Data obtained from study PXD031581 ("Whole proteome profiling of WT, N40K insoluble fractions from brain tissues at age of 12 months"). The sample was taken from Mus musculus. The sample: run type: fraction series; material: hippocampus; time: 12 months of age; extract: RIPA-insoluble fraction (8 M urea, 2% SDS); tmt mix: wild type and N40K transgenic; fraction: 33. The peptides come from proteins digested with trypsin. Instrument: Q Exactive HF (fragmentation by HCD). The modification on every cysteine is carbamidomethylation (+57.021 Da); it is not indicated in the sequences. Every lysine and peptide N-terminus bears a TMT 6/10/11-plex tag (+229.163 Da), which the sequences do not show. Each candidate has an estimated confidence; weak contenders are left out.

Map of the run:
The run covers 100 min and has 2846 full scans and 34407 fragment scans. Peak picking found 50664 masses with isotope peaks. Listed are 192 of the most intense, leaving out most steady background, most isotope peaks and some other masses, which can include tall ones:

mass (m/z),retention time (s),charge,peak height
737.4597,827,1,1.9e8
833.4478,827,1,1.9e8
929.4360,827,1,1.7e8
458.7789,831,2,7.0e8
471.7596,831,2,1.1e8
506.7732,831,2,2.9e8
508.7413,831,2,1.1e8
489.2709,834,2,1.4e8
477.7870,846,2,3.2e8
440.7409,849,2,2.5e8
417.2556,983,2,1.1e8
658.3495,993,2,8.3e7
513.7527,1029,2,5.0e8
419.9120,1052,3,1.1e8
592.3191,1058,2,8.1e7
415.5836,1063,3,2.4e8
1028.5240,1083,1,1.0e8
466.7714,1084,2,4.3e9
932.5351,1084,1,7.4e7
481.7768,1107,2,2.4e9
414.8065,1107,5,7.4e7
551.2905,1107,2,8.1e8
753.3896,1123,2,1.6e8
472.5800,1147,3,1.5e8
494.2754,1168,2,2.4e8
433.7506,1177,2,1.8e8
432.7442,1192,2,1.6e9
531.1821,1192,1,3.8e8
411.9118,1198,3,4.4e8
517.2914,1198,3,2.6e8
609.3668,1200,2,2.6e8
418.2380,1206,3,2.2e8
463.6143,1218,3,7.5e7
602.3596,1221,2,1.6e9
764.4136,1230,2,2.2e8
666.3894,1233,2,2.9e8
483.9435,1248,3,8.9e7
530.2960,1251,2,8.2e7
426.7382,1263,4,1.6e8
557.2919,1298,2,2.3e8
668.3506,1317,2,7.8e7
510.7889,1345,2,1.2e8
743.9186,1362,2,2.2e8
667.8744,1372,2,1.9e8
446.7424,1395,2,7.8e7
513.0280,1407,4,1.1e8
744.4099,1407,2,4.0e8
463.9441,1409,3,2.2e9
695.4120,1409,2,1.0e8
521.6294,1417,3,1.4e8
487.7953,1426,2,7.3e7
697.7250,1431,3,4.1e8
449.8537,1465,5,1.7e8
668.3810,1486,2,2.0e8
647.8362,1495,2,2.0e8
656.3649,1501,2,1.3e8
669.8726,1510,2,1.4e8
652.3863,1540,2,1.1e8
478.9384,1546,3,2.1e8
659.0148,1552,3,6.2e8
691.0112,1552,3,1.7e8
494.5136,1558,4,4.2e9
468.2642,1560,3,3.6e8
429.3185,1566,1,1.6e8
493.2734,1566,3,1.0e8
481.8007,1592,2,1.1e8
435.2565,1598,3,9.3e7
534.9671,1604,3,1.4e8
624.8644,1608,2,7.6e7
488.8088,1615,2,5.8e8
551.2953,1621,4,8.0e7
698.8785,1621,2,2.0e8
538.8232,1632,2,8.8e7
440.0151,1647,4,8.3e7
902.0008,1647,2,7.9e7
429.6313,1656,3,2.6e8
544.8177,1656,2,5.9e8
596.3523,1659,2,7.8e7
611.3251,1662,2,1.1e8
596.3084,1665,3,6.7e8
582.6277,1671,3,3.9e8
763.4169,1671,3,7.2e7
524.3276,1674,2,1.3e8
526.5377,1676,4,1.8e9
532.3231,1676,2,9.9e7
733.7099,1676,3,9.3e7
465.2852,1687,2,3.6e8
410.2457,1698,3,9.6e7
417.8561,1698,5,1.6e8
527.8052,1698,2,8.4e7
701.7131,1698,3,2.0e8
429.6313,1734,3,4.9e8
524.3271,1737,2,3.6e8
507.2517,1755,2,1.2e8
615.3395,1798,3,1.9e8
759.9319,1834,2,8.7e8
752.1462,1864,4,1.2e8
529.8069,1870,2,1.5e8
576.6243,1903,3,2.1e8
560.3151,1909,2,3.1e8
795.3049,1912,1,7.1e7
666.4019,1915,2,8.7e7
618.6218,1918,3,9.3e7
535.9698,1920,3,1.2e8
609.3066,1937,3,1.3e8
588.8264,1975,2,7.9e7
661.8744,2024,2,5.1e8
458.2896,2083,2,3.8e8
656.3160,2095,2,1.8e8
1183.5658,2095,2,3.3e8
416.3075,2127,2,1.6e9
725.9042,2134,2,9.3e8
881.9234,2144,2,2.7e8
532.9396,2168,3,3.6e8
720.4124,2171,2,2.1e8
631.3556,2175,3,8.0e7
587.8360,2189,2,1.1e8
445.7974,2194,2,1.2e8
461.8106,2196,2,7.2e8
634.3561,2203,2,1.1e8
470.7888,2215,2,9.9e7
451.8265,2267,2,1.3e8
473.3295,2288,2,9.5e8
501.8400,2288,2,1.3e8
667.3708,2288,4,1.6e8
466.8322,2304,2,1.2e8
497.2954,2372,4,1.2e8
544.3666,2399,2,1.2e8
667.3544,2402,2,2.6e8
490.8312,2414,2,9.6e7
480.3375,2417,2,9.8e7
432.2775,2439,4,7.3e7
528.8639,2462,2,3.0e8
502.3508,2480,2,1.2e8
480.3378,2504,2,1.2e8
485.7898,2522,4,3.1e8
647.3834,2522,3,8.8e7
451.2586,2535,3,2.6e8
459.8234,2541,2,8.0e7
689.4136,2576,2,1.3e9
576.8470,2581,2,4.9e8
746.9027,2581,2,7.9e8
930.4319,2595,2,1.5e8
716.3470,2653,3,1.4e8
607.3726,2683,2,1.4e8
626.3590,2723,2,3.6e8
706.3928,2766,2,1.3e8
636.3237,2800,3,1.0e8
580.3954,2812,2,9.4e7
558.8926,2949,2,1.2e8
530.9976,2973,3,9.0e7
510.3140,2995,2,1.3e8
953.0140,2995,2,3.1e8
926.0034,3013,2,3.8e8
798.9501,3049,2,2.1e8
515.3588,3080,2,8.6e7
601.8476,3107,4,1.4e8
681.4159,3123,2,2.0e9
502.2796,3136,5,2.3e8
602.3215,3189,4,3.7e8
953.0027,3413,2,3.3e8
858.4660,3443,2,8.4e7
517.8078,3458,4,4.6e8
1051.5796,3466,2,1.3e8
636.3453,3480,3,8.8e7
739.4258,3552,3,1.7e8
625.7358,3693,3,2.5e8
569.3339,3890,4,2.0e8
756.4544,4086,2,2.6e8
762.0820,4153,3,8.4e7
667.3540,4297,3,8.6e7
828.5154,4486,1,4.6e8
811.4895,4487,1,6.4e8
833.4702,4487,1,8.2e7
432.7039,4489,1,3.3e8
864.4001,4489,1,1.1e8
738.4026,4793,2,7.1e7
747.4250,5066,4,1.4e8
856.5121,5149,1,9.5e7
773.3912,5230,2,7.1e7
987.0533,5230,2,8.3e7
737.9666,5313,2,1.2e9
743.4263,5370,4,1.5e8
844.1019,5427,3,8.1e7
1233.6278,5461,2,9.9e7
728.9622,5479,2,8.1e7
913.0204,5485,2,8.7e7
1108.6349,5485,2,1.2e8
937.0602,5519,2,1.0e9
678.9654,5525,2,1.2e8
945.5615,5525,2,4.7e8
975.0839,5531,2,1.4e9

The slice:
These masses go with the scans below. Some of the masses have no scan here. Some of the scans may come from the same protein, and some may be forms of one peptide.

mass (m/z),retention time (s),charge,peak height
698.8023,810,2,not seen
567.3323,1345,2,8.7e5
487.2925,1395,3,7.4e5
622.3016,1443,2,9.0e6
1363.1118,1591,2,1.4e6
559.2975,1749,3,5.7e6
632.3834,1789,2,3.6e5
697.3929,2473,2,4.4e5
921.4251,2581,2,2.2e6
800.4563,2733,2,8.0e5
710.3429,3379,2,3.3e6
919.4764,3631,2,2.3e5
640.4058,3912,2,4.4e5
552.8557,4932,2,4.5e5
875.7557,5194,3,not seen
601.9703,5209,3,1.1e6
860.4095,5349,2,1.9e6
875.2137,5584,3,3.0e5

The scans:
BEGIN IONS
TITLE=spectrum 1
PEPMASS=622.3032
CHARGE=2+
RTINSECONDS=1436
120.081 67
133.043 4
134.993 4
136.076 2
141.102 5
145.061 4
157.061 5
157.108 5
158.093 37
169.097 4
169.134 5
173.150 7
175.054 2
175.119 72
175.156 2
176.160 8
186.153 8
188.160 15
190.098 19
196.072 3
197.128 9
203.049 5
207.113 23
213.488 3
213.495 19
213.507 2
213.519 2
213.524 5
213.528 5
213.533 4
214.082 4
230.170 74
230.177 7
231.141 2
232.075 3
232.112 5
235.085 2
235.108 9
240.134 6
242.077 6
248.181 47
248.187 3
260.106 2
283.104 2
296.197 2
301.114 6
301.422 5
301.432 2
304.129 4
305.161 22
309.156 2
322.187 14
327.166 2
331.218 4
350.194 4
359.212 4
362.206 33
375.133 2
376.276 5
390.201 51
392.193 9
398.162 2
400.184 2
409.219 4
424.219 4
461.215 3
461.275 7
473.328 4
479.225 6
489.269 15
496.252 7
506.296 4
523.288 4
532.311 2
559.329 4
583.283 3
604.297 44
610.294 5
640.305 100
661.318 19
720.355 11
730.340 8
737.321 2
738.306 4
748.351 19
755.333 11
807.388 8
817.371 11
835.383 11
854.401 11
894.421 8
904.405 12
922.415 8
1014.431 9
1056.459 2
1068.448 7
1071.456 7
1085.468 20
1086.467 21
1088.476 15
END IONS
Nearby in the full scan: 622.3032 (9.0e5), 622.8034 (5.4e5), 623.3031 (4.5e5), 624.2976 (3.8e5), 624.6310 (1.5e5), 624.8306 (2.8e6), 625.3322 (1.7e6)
Suggested sequence: CVDGSSSFR - 0.99
Protein: Metabotropic glutamate receptor 5 (Grm5, Q3UVX5)
Peak labels: 120.081 (imm(F)), 133.043 (imm(C(cam))), 145.061 (int(GS)), 157.108 (y1-H2O), 158.093 (y1-NH3), 175.119 (y1), 207.113 (int(SF-CO)), 230.170 (tag ion), 235.108 (int(SF)), 305.161 (y2-NH3), 322.187 (y2), 362.206 (a1), 390.201 (b1), 392.193 (y3-NH3), 409.219 (y3), 461.275 (a2), 479.225 (y4-NH3), 489.269 (b2), 496.252 (y4), 583.283 (y5), 604.297 (b3), 640.305 (y6), 661.318 (b4), 720.355 (a5), 730.340 (b5-H2O), 737.321 (y7-H2O), 738.306 (y7-NH3), 748.351 (b5), 755.333 (y7), 807.388 (a6), 817.371 (b6-H2O), 835.383 (b6), 854.401 (y8), 894.421 (a7), 904.405 (b7-H2O), 922.415 (b7)

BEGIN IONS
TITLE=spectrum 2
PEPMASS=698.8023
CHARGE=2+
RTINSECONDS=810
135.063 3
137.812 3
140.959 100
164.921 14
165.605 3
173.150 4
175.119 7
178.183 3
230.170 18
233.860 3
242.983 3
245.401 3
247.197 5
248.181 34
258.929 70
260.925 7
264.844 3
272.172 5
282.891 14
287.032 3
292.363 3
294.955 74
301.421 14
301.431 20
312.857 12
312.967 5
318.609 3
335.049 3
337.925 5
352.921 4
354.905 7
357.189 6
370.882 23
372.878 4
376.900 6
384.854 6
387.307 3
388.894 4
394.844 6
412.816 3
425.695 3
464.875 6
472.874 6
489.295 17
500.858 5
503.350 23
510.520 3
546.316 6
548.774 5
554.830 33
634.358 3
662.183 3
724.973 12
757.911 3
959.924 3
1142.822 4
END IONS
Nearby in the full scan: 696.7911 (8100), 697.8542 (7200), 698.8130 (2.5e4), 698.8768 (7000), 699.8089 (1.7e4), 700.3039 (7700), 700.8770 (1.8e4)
Suggested sequence: no confident match

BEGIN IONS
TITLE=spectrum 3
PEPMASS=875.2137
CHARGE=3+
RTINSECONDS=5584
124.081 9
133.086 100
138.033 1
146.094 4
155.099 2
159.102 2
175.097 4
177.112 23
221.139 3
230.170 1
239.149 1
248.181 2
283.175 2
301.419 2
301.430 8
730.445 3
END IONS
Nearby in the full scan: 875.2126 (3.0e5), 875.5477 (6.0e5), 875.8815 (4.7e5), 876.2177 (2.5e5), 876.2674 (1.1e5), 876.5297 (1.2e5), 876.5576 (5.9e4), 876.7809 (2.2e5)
Suggested sequence: no reliable match

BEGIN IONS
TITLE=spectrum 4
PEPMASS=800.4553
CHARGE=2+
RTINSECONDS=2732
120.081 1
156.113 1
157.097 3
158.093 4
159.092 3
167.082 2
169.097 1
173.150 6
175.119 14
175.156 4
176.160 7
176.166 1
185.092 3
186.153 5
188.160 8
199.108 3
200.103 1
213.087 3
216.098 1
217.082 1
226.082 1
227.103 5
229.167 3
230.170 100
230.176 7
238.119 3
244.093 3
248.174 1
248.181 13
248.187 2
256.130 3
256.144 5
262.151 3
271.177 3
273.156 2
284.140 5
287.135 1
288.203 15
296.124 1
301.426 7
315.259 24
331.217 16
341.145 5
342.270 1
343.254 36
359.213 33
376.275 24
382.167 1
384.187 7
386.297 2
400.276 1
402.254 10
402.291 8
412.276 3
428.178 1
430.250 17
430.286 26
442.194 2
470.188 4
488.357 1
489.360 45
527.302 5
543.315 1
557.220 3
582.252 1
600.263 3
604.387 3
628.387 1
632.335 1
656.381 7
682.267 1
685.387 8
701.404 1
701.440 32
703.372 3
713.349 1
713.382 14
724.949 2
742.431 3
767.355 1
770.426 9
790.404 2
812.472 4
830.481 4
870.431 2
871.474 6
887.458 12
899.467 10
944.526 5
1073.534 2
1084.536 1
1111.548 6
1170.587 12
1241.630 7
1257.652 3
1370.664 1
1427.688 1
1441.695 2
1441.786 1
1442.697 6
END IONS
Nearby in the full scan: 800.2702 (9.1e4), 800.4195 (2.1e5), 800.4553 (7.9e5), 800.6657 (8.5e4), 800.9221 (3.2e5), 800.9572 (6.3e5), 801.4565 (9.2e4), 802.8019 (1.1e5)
Suggested sequence: LSPENEPDLK - 0.99
Protein: Ubiquitin-protein ligase E3C (Ube3c, Q80U95)
Peak labels: 230.170 (tag ion), 315.259 (a1), 341.145 (int(PEN)), 343.254 (b1), 376.275 (y1), 402.291 (a2), 412.276 (b2-H2O), 428.178 (int(SPEN)), 430.286 (b2), 470.188 (int(PENE)), 489.360 (y2), 604.387 (y3), 628.387 (a4), 656.381 (b4), 682.267 (int(PENEPD)), 701.440 (y4), 742.431 (a5), 770.426 (b5), 812.472 (y5-H2O), 830.481 (y5), 871.474 (a6), 899.467 (b6), 944.526 (y6), 1111.548 (b8), 1257.652 (y9)
Another precursor seems to contribute: EAPWPSAQSEIR (2+), giving 175.119 (y1), 288.203 (y2), 430.250 (b2), 527.302 (b3), 632.335 (y5), 703.372 (y6), 713.382 (b4), 790.404 (y7), 887.458 (y8), 1073.534 (y9), 1170.587 (y10), 1241.630 (y11)

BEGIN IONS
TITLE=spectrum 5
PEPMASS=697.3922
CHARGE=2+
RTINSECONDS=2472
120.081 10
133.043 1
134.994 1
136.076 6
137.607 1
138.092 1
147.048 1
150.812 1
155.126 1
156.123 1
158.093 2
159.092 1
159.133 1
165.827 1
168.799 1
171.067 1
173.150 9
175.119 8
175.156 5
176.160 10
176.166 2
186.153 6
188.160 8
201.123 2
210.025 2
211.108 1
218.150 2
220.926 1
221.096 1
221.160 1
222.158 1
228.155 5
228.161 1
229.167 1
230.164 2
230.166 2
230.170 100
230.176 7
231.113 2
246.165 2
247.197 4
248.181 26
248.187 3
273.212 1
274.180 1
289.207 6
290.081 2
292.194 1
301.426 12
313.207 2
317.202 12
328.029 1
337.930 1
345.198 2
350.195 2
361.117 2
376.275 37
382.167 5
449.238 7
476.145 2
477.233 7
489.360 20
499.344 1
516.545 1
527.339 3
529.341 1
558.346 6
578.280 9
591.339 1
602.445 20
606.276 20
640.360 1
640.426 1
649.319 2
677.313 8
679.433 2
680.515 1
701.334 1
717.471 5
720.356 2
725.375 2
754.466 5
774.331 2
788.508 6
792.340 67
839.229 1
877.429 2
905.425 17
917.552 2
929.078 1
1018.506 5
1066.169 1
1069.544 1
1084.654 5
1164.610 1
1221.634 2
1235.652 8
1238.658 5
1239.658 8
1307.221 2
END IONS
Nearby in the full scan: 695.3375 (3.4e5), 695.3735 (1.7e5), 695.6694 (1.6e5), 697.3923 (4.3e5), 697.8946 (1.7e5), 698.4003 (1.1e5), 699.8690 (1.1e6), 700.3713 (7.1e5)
Suggested sequence: SCEADILK - 0.99
Protein: E3 ubiquitin-protein ligase DZIP3 (Dzip3, Q7TPV2)
Peak labels: 133.043 (imm(C(cam))), 230.170 (tag ion), 289.207 (a1), 290.081 (int(CE)), 317.202 (b1), 361.117 (int(CEA)), 376.275 (y1), 449.238 (a2), 476.145 (int(CEAD)), 477.233 (b2), 489.360 (y2), 578.280 (a3), 602.445 (y3), 606.276 (b3), 649.319 (a4), 677.313 (b4), 717.471 (y4), 774.331 (b5-H2O), 788.508 (y5), 792.340 (b5), 877.429 (a6), 905.425 (b6), 917.552 (y6), 1018.506 (b7)

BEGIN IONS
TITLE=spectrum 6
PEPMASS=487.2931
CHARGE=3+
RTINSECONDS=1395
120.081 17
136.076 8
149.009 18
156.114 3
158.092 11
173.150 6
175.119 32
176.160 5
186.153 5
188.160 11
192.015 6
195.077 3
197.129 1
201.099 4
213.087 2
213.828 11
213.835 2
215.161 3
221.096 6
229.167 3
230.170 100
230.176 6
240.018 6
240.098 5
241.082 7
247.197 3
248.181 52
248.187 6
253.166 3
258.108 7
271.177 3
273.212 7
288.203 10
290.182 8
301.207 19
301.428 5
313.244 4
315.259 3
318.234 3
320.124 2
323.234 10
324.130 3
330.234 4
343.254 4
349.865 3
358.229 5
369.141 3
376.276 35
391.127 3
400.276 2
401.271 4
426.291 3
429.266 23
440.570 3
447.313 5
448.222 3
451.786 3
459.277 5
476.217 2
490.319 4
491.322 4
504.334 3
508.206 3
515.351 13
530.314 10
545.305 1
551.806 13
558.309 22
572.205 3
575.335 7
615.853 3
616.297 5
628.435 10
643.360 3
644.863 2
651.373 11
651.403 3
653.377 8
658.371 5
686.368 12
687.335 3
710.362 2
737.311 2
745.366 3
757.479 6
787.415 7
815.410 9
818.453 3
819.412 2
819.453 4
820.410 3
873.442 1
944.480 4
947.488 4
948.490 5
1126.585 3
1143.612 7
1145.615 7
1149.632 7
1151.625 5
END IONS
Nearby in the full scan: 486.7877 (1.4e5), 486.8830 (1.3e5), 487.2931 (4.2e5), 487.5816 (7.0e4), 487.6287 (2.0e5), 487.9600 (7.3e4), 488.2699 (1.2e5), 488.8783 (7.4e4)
Suggested sequence: AQEQELRK - 0.95
Protein: Ubiquitin carboxyl-terminal hydrolase 54 (Usp54, Q8BL06)
Peak labels: 230.170 (tag ion), 273.212 (a1), 301.207 (b1), 323.234 (y3 2+), 376.276 (y1), 401.271 (a2), 429.266 (b2), 451.786 (y5 2+), 515.351 (y2-NH3), 530.314 (a3), 558.309 (b3), 628.435 (y3-NH3), 658.371 (a4), 686.368 (b4), 757.479 (y4-NH3), 787.415 (a5), 815.410 (b5)

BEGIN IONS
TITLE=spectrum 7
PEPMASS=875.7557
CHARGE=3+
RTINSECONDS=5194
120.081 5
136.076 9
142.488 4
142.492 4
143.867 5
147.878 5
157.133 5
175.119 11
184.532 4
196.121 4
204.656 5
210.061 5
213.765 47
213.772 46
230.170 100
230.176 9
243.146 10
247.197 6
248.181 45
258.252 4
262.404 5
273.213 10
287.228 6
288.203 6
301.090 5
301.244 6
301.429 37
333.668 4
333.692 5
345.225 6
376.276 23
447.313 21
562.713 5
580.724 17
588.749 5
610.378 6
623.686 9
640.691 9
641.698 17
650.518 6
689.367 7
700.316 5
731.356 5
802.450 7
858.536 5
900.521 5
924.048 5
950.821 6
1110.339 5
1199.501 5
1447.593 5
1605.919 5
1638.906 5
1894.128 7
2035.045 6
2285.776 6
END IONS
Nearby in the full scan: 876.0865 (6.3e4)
Suggested sequence: unknown

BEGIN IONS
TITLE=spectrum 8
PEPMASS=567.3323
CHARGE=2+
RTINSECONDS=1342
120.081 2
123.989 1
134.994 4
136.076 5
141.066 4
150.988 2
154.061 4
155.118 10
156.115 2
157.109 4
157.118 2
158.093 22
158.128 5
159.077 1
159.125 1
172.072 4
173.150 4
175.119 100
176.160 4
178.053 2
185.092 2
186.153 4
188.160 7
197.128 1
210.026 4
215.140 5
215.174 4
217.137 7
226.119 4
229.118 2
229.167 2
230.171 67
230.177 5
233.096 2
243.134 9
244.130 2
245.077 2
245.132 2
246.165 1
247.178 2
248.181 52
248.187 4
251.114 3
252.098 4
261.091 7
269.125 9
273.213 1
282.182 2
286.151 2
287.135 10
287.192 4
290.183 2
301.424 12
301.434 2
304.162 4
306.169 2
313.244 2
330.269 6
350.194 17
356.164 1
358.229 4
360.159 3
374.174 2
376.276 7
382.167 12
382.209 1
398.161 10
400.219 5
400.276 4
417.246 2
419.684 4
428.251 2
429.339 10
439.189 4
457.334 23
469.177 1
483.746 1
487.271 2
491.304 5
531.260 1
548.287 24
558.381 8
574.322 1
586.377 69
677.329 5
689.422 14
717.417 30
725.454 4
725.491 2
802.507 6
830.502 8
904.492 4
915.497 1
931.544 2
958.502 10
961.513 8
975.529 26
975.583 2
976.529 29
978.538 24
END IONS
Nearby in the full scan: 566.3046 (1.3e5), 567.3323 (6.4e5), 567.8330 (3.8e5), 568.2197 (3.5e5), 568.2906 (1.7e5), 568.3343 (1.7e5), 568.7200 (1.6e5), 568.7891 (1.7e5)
Suggested sequence: GVLSMIER - 0.95
Protein: IQ domain-containing protein H (Iqch, Q9D2K4)
Peak labels: 157.109 (y1-H2O), 158.093 (y1-NH3), 175.119 (y1), 230.171 (tag ion), 286.151 (y2-H2O), 287.135 (y2-NH3), 287.192 (b1), 304.162 (y2), 356.164 (int(MIE-H2O)), 374.174 (int(MIE)), 400.219 (y3-NH3), 417.246 (y3), 531.260 (y4-NH3), 548.287 (y4), 558.381 (a4), 586.377 (b4), 689.422 (a5), 717.417 (b5), 802.507 (a6), 830.502 (b6)

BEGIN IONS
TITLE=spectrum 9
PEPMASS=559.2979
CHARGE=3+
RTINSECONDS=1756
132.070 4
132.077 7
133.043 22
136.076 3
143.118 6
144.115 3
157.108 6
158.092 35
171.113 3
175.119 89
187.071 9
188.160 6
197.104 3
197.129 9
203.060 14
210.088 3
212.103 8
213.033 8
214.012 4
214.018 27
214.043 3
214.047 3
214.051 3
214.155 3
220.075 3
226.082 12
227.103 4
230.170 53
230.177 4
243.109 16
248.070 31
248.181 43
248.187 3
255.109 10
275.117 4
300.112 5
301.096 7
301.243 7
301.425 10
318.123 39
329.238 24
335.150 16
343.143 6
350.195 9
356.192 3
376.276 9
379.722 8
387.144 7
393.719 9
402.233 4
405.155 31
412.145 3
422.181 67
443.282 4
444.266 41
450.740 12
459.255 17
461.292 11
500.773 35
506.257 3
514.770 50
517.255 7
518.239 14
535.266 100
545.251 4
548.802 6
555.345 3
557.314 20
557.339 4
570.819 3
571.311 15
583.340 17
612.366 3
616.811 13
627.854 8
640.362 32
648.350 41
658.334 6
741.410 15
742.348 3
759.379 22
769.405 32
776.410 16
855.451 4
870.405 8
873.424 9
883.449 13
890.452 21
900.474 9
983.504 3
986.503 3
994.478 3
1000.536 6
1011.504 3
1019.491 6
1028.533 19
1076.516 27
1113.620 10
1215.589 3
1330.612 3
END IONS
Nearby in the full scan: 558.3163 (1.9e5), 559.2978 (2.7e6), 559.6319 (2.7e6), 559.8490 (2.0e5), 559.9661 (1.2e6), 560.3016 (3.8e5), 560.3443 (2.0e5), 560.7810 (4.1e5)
Suggested sequence: VDRGENQILSCR - 0.99
Protein: Isoform 2 of Urea transporter 1 (Slc14a1, Q8VHL0-2) (or a close relative)
Peak labels: 133.043 (imm(C(cam))), 157.108 (y1-H2O), 158.092 (y1-NH3), 175.119 (y1), 187.071 (int(GE)), 220.075 (int(SC-CO)), 230.170 (tag ion), 243.109 (int(NQ)), 248.070 (int(SC)), 301.243 (a1), 318.123 (y2-NH3), 329.238 (b1), 335.150 (y2), 356.192 (int(NQI)), 393.719 (b5 2+), 405.155 (y3-NH3), 422.181 (y3), 444.266 (b2), 450.740 (b6 2+), 506.257 (b7-NH3 2+), 514.770 (b7 2+), 517.255 (y4-H2O), 518.239 (y4-NH3), 535.266 (y4), 571.311 (b8 2+), 583.340 (b3-NH3), 616.811 (y10 2+), 627.854 (b9 2+), 640.362 (b4-NH3), 648.350 (y5), 759.379 (y6-NH3), 769.405 (b5-NH3), 776.410 (y6), 873.424 (y7-NH3), 883.449 (b6-NH3), 890.452 (y7), 900.474 (b6), 1000.536 (a7), 1011.504 (b7-NH3), 1019.491 (y8), 1028.533 (b7), 1076.516 (y9), 1215.589 (y10-NH3), 1330.612 (y11-NH3)

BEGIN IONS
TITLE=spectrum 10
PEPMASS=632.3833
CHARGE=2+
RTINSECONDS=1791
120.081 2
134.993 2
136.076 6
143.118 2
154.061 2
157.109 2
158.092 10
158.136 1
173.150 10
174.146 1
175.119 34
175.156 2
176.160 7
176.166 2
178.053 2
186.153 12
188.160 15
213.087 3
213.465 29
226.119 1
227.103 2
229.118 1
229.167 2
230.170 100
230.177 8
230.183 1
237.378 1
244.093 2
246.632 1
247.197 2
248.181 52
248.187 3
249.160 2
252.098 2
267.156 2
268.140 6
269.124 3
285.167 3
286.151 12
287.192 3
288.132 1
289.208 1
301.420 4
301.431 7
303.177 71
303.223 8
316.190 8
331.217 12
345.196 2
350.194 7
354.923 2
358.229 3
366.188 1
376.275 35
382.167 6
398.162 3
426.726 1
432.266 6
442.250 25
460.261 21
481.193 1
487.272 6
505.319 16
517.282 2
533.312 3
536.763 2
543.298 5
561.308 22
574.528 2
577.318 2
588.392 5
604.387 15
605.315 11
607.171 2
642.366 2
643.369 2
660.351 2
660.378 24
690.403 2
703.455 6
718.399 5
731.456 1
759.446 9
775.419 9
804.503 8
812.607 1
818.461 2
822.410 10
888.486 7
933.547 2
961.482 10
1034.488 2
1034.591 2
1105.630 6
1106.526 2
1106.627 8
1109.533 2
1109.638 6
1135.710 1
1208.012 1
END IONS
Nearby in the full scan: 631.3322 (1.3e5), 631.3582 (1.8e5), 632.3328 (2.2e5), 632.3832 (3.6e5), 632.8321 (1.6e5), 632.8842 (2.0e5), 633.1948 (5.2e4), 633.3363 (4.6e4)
Suggested sequence: TETVVEK - 0.99
Protein: Plexin-B1 (Plxnb1, Q8CJH3)
Peak labels: 230.170 (tag ion), 303.223 (a1), 331.217 (b1), 376.275 (y1), 432.266 (a2), 442.250 (b2-H2O), 460.261 (b2), 505.319 (y2), 533.312 (a3), 543.298 (b3-H2O), 561.308 (b3), 604.387 (y3), 642.366 (b4-H2O), 660.378 (b4), 703.455 (y4), 759.446 (b5), 804.503 (y5), 888.486 (b6), 933.547 (y6)
Another precursor seems to contribute: PDYLGADQR (2+), giving 175.119 (y1), 303.177 (y2), 605.315 (b3), 718.399 (b4), 775.419 (b5), 822.410 (y7), 961.482 (b7)

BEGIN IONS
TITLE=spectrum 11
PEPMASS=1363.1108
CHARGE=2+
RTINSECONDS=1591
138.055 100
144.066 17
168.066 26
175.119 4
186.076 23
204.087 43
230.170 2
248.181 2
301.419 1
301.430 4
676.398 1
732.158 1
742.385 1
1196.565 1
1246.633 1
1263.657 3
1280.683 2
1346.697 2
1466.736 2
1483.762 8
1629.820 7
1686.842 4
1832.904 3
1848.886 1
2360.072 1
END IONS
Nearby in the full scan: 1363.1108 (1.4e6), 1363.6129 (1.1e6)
Suggested sequence: TCN[+1444.5339]SSLTLR - 0.90
Protein: Metabotropic glutamate receptor 5 (Grm5, Q3UVX5)
Peak labels: 138.055 (oxonium HexNAc fragment), 144.066 (oxonium HexNAc fragment), 168.066 (oxonium HexNAc-2H2O), 175.119 (y1), 186.076 (oxonium HexNAc-H2O), 204.087 (oxonium HexNAc), 230.170 (tag ion), 676.398 (y6), 742.385 (Y1 2+), 1280.683 (Y0), 1483.762 (Y1), 1629.820 (Y1+Fuc), 1686.842 (Y2), 1832.904 (Y2+Fuc), 1848.886 (Y3)

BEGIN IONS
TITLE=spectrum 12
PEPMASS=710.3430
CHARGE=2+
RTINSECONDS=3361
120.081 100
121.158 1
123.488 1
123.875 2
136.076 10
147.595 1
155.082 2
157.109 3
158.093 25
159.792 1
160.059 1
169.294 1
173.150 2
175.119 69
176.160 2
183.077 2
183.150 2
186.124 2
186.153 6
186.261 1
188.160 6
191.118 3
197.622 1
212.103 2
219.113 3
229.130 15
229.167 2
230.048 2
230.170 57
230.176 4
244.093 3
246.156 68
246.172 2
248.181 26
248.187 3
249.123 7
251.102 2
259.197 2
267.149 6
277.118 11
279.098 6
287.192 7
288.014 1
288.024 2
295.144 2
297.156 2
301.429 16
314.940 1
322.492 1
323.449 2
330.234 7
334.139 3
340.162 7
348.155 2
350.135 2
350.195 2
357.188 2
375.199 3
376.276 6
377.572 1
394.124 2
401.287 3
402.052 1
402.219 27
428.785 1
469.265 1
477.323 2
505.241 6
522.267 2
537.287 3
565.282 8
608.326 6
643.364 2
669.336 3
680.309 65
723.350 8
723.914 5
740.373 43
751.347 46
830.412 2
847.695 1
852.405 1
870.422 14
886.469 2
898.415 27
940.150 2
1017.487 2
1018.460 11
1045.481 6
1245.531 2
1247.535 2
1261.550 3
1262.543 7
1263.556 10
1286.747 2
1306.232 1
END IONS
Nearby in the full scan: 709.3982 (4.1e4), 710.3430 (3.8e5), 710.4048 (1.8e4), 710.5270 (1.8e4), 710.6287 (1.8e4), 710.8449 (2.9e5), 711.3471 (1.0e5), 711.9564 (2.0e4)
Suggested sequence: GDYDAFFEAR - 0.99
Protein: Adapter Sh3bgrl (Sh3bgrl, Q9JJU8)
Peak labels: 120.081 (imm(F)), 136.076 (imm(Y)), 157.109 (y1-H2O), 158.093 (y1-NH3), 175.119 (y1), 191.118 (int(AF-CO)), 219.113 (int(AF)), 229.130 (y2-NH3), 230.170 (tag ion), 246.156 (y2), 249.123 (int(FE-CO)), 251.102 (int(DY-CO)), 259.197 (a1), 267.149 (int(FF-CO)), 277.118 (int(FE)), 279.098 (int(DY)), 287.192 (b1), 295.144 (int(FF)), 334.139 (int(DAF)), 348.155 (int(FEA)), 350.135 (int(YDA)), 357.188 (y3-H2O), 375.199 (y3), 394.124 (int(DYD)), 402.219 (b2), 505.241 (y4-NH3), 522.267 (y4), 537.287 (a3), 565.282 (b3), 669.336 (y5), 680.309 (b4), 723.350 (y6-NH3), 740.373 (y6), 751.347 (b5), 870.422 (a6), 898.415 (b6), 1017.487 (a7), 1018.460 (y8), 1045.481 (b7)

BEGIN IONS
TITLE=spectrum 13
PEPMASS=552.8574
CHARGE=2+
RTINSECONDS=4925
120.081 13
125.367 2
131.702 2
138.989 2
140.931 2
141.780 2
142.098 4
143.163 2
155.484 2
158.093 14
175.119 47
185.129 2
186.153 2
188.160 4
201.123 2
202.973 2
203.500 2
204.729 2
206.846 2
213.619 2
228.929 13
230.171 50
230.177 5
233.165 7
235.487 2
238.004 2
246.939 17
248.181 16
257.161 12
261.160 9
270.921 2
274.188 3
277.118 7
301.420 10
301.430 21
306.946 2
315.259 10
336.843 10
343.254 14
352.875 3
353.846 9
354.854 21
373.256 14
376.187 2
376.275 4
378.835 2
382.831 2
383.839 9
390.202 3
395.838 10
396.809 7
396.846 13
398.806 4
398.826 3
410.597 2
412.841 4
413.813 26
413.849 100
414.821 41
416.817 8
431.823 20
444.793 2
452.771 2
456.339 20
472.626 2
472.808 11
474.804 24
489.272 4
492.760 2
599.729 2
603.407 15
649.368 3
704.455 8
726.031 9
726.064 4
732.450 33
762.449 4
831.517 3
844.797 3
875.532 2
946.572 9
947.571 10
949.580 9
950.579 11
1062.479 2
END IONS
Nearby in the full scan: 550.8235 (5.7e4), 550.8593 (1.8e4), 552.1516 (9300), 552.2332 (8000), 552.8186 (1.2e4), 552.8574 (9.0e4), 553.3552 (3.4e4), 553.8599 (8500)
Suggested sequence: ILFEVVR - 0.55; else LIFEVVR - 0.35
Protein: E3 ubiquitin-protein ligase DZIP3 (Dzip3, Q7TPV2) (or a close relative)
Peak labels, assuming the first: 120.081 (imm(F)), 158.093 (y1-NH3), 175.119 (y1), 230.171 (tag ion), 257.161 (y2-NH3), 274.188 (y2), 315.259 (a1), 343.254 (b1), 373.256 (y3), 376.187 (int(FEV)), 390.202 (int(LFE)), 456.339 (b2), 489.272 (int(LFEV)), 603.407 (b3), 649.368 (y5), 704.455 (a4), 732.450 (b4), 762.449 (y6), 831.517 (b5)

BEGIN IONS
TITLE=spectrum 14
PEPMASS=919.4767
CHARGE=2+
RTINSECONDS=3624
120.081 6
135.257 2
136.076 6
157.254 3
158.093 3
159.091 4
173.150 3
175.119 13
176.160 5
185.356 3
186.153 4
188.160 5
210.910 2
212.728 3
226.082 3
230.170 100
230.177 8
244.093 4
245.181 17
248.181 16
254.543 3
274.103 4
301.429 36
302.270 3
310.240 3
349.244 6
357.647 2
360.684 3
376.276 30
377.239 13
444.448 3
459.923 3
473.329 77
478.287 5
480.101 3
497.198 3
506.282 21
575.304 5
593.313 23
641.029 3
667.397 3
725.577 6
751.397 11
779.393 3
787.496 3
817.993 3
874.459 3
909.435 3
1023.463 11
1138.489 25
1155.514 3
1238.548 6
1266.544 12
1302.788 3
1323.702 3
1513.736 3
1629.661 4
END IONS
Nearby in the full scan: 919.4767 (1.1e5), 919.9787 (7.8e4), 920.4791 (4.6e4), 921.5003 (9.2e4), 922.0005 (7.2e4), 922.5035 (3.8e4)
Suggested sequence: FESWEDDQVPK - 0.99
Protein: Lipopolysaccharide-responsive and beige-like anchor protein (Lrba, Q9ESE1)
Peak labels: 120.081 (imm(F)), 159.091 (imm(W)), 230.170 (tag ion), 244.093 (int(DQ)), 349.244 (a1), 376.276 (y1), 377.239 (b1), 473.329 (y2), 478.287 (a2), 506.282 (b2), 575.304 (b3-H2O), 593.313 (b3), 751.397 (a4), 779.393 (b4), 1023.463 (b6), 1138.489 (b7), 1238.548 (a8), 1266.544 (b8)

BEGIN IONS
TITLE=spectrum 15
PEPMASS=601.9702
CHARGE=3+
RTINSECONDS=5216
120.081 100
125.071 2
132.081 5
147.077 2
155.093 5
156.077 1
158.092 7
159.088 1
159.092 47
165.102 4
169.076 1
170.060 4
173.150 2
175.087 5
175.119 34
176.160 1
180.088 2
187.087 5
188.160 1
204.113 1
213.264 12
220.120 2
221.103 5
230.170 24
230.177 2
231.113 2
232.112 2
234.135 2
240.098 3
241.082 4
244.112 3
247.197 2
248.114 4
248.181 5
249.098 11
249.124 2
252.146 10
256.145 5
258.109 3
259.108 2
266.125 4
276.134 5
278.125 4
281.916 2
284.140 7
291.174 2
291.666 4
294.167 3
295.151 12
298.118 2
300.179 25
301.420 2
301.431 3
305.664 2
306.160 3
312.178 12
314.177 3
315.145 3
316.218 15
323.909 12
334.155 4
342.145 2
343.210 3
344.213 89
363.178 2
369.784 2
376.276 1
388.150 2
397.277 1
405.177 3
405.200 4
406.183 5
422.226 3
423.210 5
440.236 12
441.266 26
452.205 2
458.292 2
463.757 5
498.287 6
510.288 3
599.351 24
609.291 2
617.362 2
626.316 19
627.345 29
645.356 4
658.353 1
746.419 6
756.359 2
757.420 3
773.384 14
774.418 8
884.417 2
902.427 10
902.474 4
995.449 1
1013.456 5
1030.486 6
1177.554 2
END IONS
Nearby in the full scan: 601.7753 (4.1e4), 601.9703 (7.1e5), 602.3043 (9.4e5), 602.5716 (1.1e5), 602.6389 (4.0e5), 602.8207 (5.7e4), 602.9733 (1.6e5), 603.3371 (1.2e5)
Suggested sequence: NPWFQEFWQHR - 0.99
Protein: Metabotropic glutamate receptor 5 (Grm5, Q3UVX5)
Peak labels: 120.081 (imm(F)), 158.092 (y1-NH3), 159.092 (imm(W)), 175.119 (y1), 230.170 (tag ion), 240.098 (int(QE-H2O)), 256.145 (int(PW-CO)), 258.109 (int(QE)), 266.125 (int(QH)), 276.134 (int(FQ)), 284.140 (int(PW)), 294.167 (y2-H2O), 295.151 (y2-NH3), 306.160 (int(WF-CO)), 312.178 (y2), 315.145 (int(WQ)), 316.218 (a1), 334.155 (int(WF)), 344.213 (b1), 405.177 (int(FQE)), 422.226 (y3-H2O), 423.210 (y3-NH3), 440.236 (y3), 441.266 (b2), 452.205 (int(WQH)), 599.351 (a3), 609.291 (y4-NH3), 626.316 (y4), 627.345 (b3), 746.419 (a4), 756.359 (y5-NH3), 773.384 (y5), 774.418 (b4), 884.417 (y6-H2O), 902.427 (y6), 902.474 (b5), 1013.456 (y7-NH3), 1030.486 (y7), 1177.554 (y8)

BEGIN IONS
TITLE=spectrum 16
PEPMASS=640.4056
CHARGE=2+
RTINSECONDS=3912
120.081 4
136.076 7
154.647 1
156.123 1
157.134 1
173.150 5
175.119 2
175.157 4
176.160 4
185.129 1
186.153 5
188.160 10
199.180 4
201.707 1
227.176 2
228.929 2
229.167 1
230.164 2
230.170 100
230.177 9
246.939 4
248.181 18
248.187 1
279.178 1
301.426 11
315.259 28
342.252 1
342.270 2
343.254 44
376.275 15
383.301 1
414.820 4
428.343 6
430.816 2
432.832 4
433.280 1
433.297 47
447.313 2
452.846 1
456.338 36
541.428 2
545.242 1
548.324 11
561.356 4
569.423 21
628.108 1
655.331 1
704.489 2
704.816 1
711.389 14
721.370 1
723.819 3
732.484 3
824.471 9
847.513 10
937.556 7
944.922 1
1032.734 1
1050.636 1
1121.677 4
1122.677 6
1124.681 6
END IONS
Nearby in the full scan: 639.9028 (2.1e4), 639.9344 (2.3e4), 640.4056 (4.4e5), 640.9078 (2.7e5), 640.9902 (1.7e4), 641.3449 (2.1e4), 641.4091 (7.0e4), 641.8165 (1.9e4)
Suggested sequence: LLLYDGK - 0.99
Protein: Lipopolysaccharide-responsive and beige-like anchor protein (Lrba, Q9ESE1)
Peak labels: 136.076 (imm(Y)), 199.180 (int(LL-CO)), 227.176 (int(LL)), 230.170 (tag ion), 315.259 (a1), 343.254 (b1), 376.275 (y1), 428.343 (a2), 433.297 (y2), 456.338 (b2), 541.428 (a3), 548.324 (y3), 569.423 (b3), 704.489 (a4), 711.389 (y4), 732.484 (b4), 824.471 (y5), 847.513 (b5), 937.556 (y6)

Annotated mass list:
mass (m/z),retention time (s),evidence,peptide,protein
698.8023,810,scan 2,unlabelled,-
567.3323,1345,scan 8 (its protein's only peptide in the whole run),GVLSMIER,Iqch (rests on one peptide)
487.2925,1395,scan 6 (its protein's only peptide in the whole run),AQEQELRK,Usp54 (rests on one peptide)
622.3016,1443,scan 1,CVDGSSSFR,Grm5
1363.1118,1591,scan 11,TCN[+1444.5339]SSLTLR,Grm5
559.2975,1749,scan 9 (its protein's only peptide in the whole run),VDRGENQILSCR,Slc14a1 (or a close relative) (rests on one peptide)
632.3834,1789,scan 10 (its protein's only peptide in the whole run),TETVVEK,Plxnb1 (rests on one peptide)
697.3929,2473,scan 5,SCEADILK,Dzip3
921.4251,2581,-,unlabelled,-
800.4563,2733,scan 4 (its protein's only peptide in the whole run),LSPENEPDLK,Ube3c (rests on one peptide)
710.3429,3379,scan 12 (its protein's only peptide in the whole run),GDYDAFFEAR,Sh3bgrl (rests on one peptide)
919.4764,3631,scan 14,FESWEDDQVPK,Lrba
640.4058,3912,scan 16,LLLYDGK,Lrba
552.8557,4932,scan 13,ILFEVVR (I or L uncertain),Dzip3 (or a close relative)
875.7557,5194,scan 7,unlabelled,-
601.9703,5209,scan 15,NPWFQEFWQHR,Grm5
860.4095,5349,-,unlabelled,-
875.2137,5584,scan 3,unlabelled,-

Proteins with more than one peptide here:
- Scans 1, 11 and 15: 3 peptides of Metabotropic glutamate receptor 5 (Grm5, Q3UVX5). These scans cover residues 129-137, 351-361 and 379-387 of its 1203 residues.
- Scans 5 and 13: 2 peptides of E3 ubiquitin-protein ligase DZIP3 (Dzip3, Q7TPV2). These scans cover residues 261-268 and 337-343 of its 1204 residues. 1 of the peptides could also come from a close relative.
- Scans 14 and 16: 2 peptides of Lipopolysaccharide-responsive and beige-like anchor protein (Lrba, Q9ESE1). These scans cover residues 406-412 and 2281-2291 of its 2856 residues.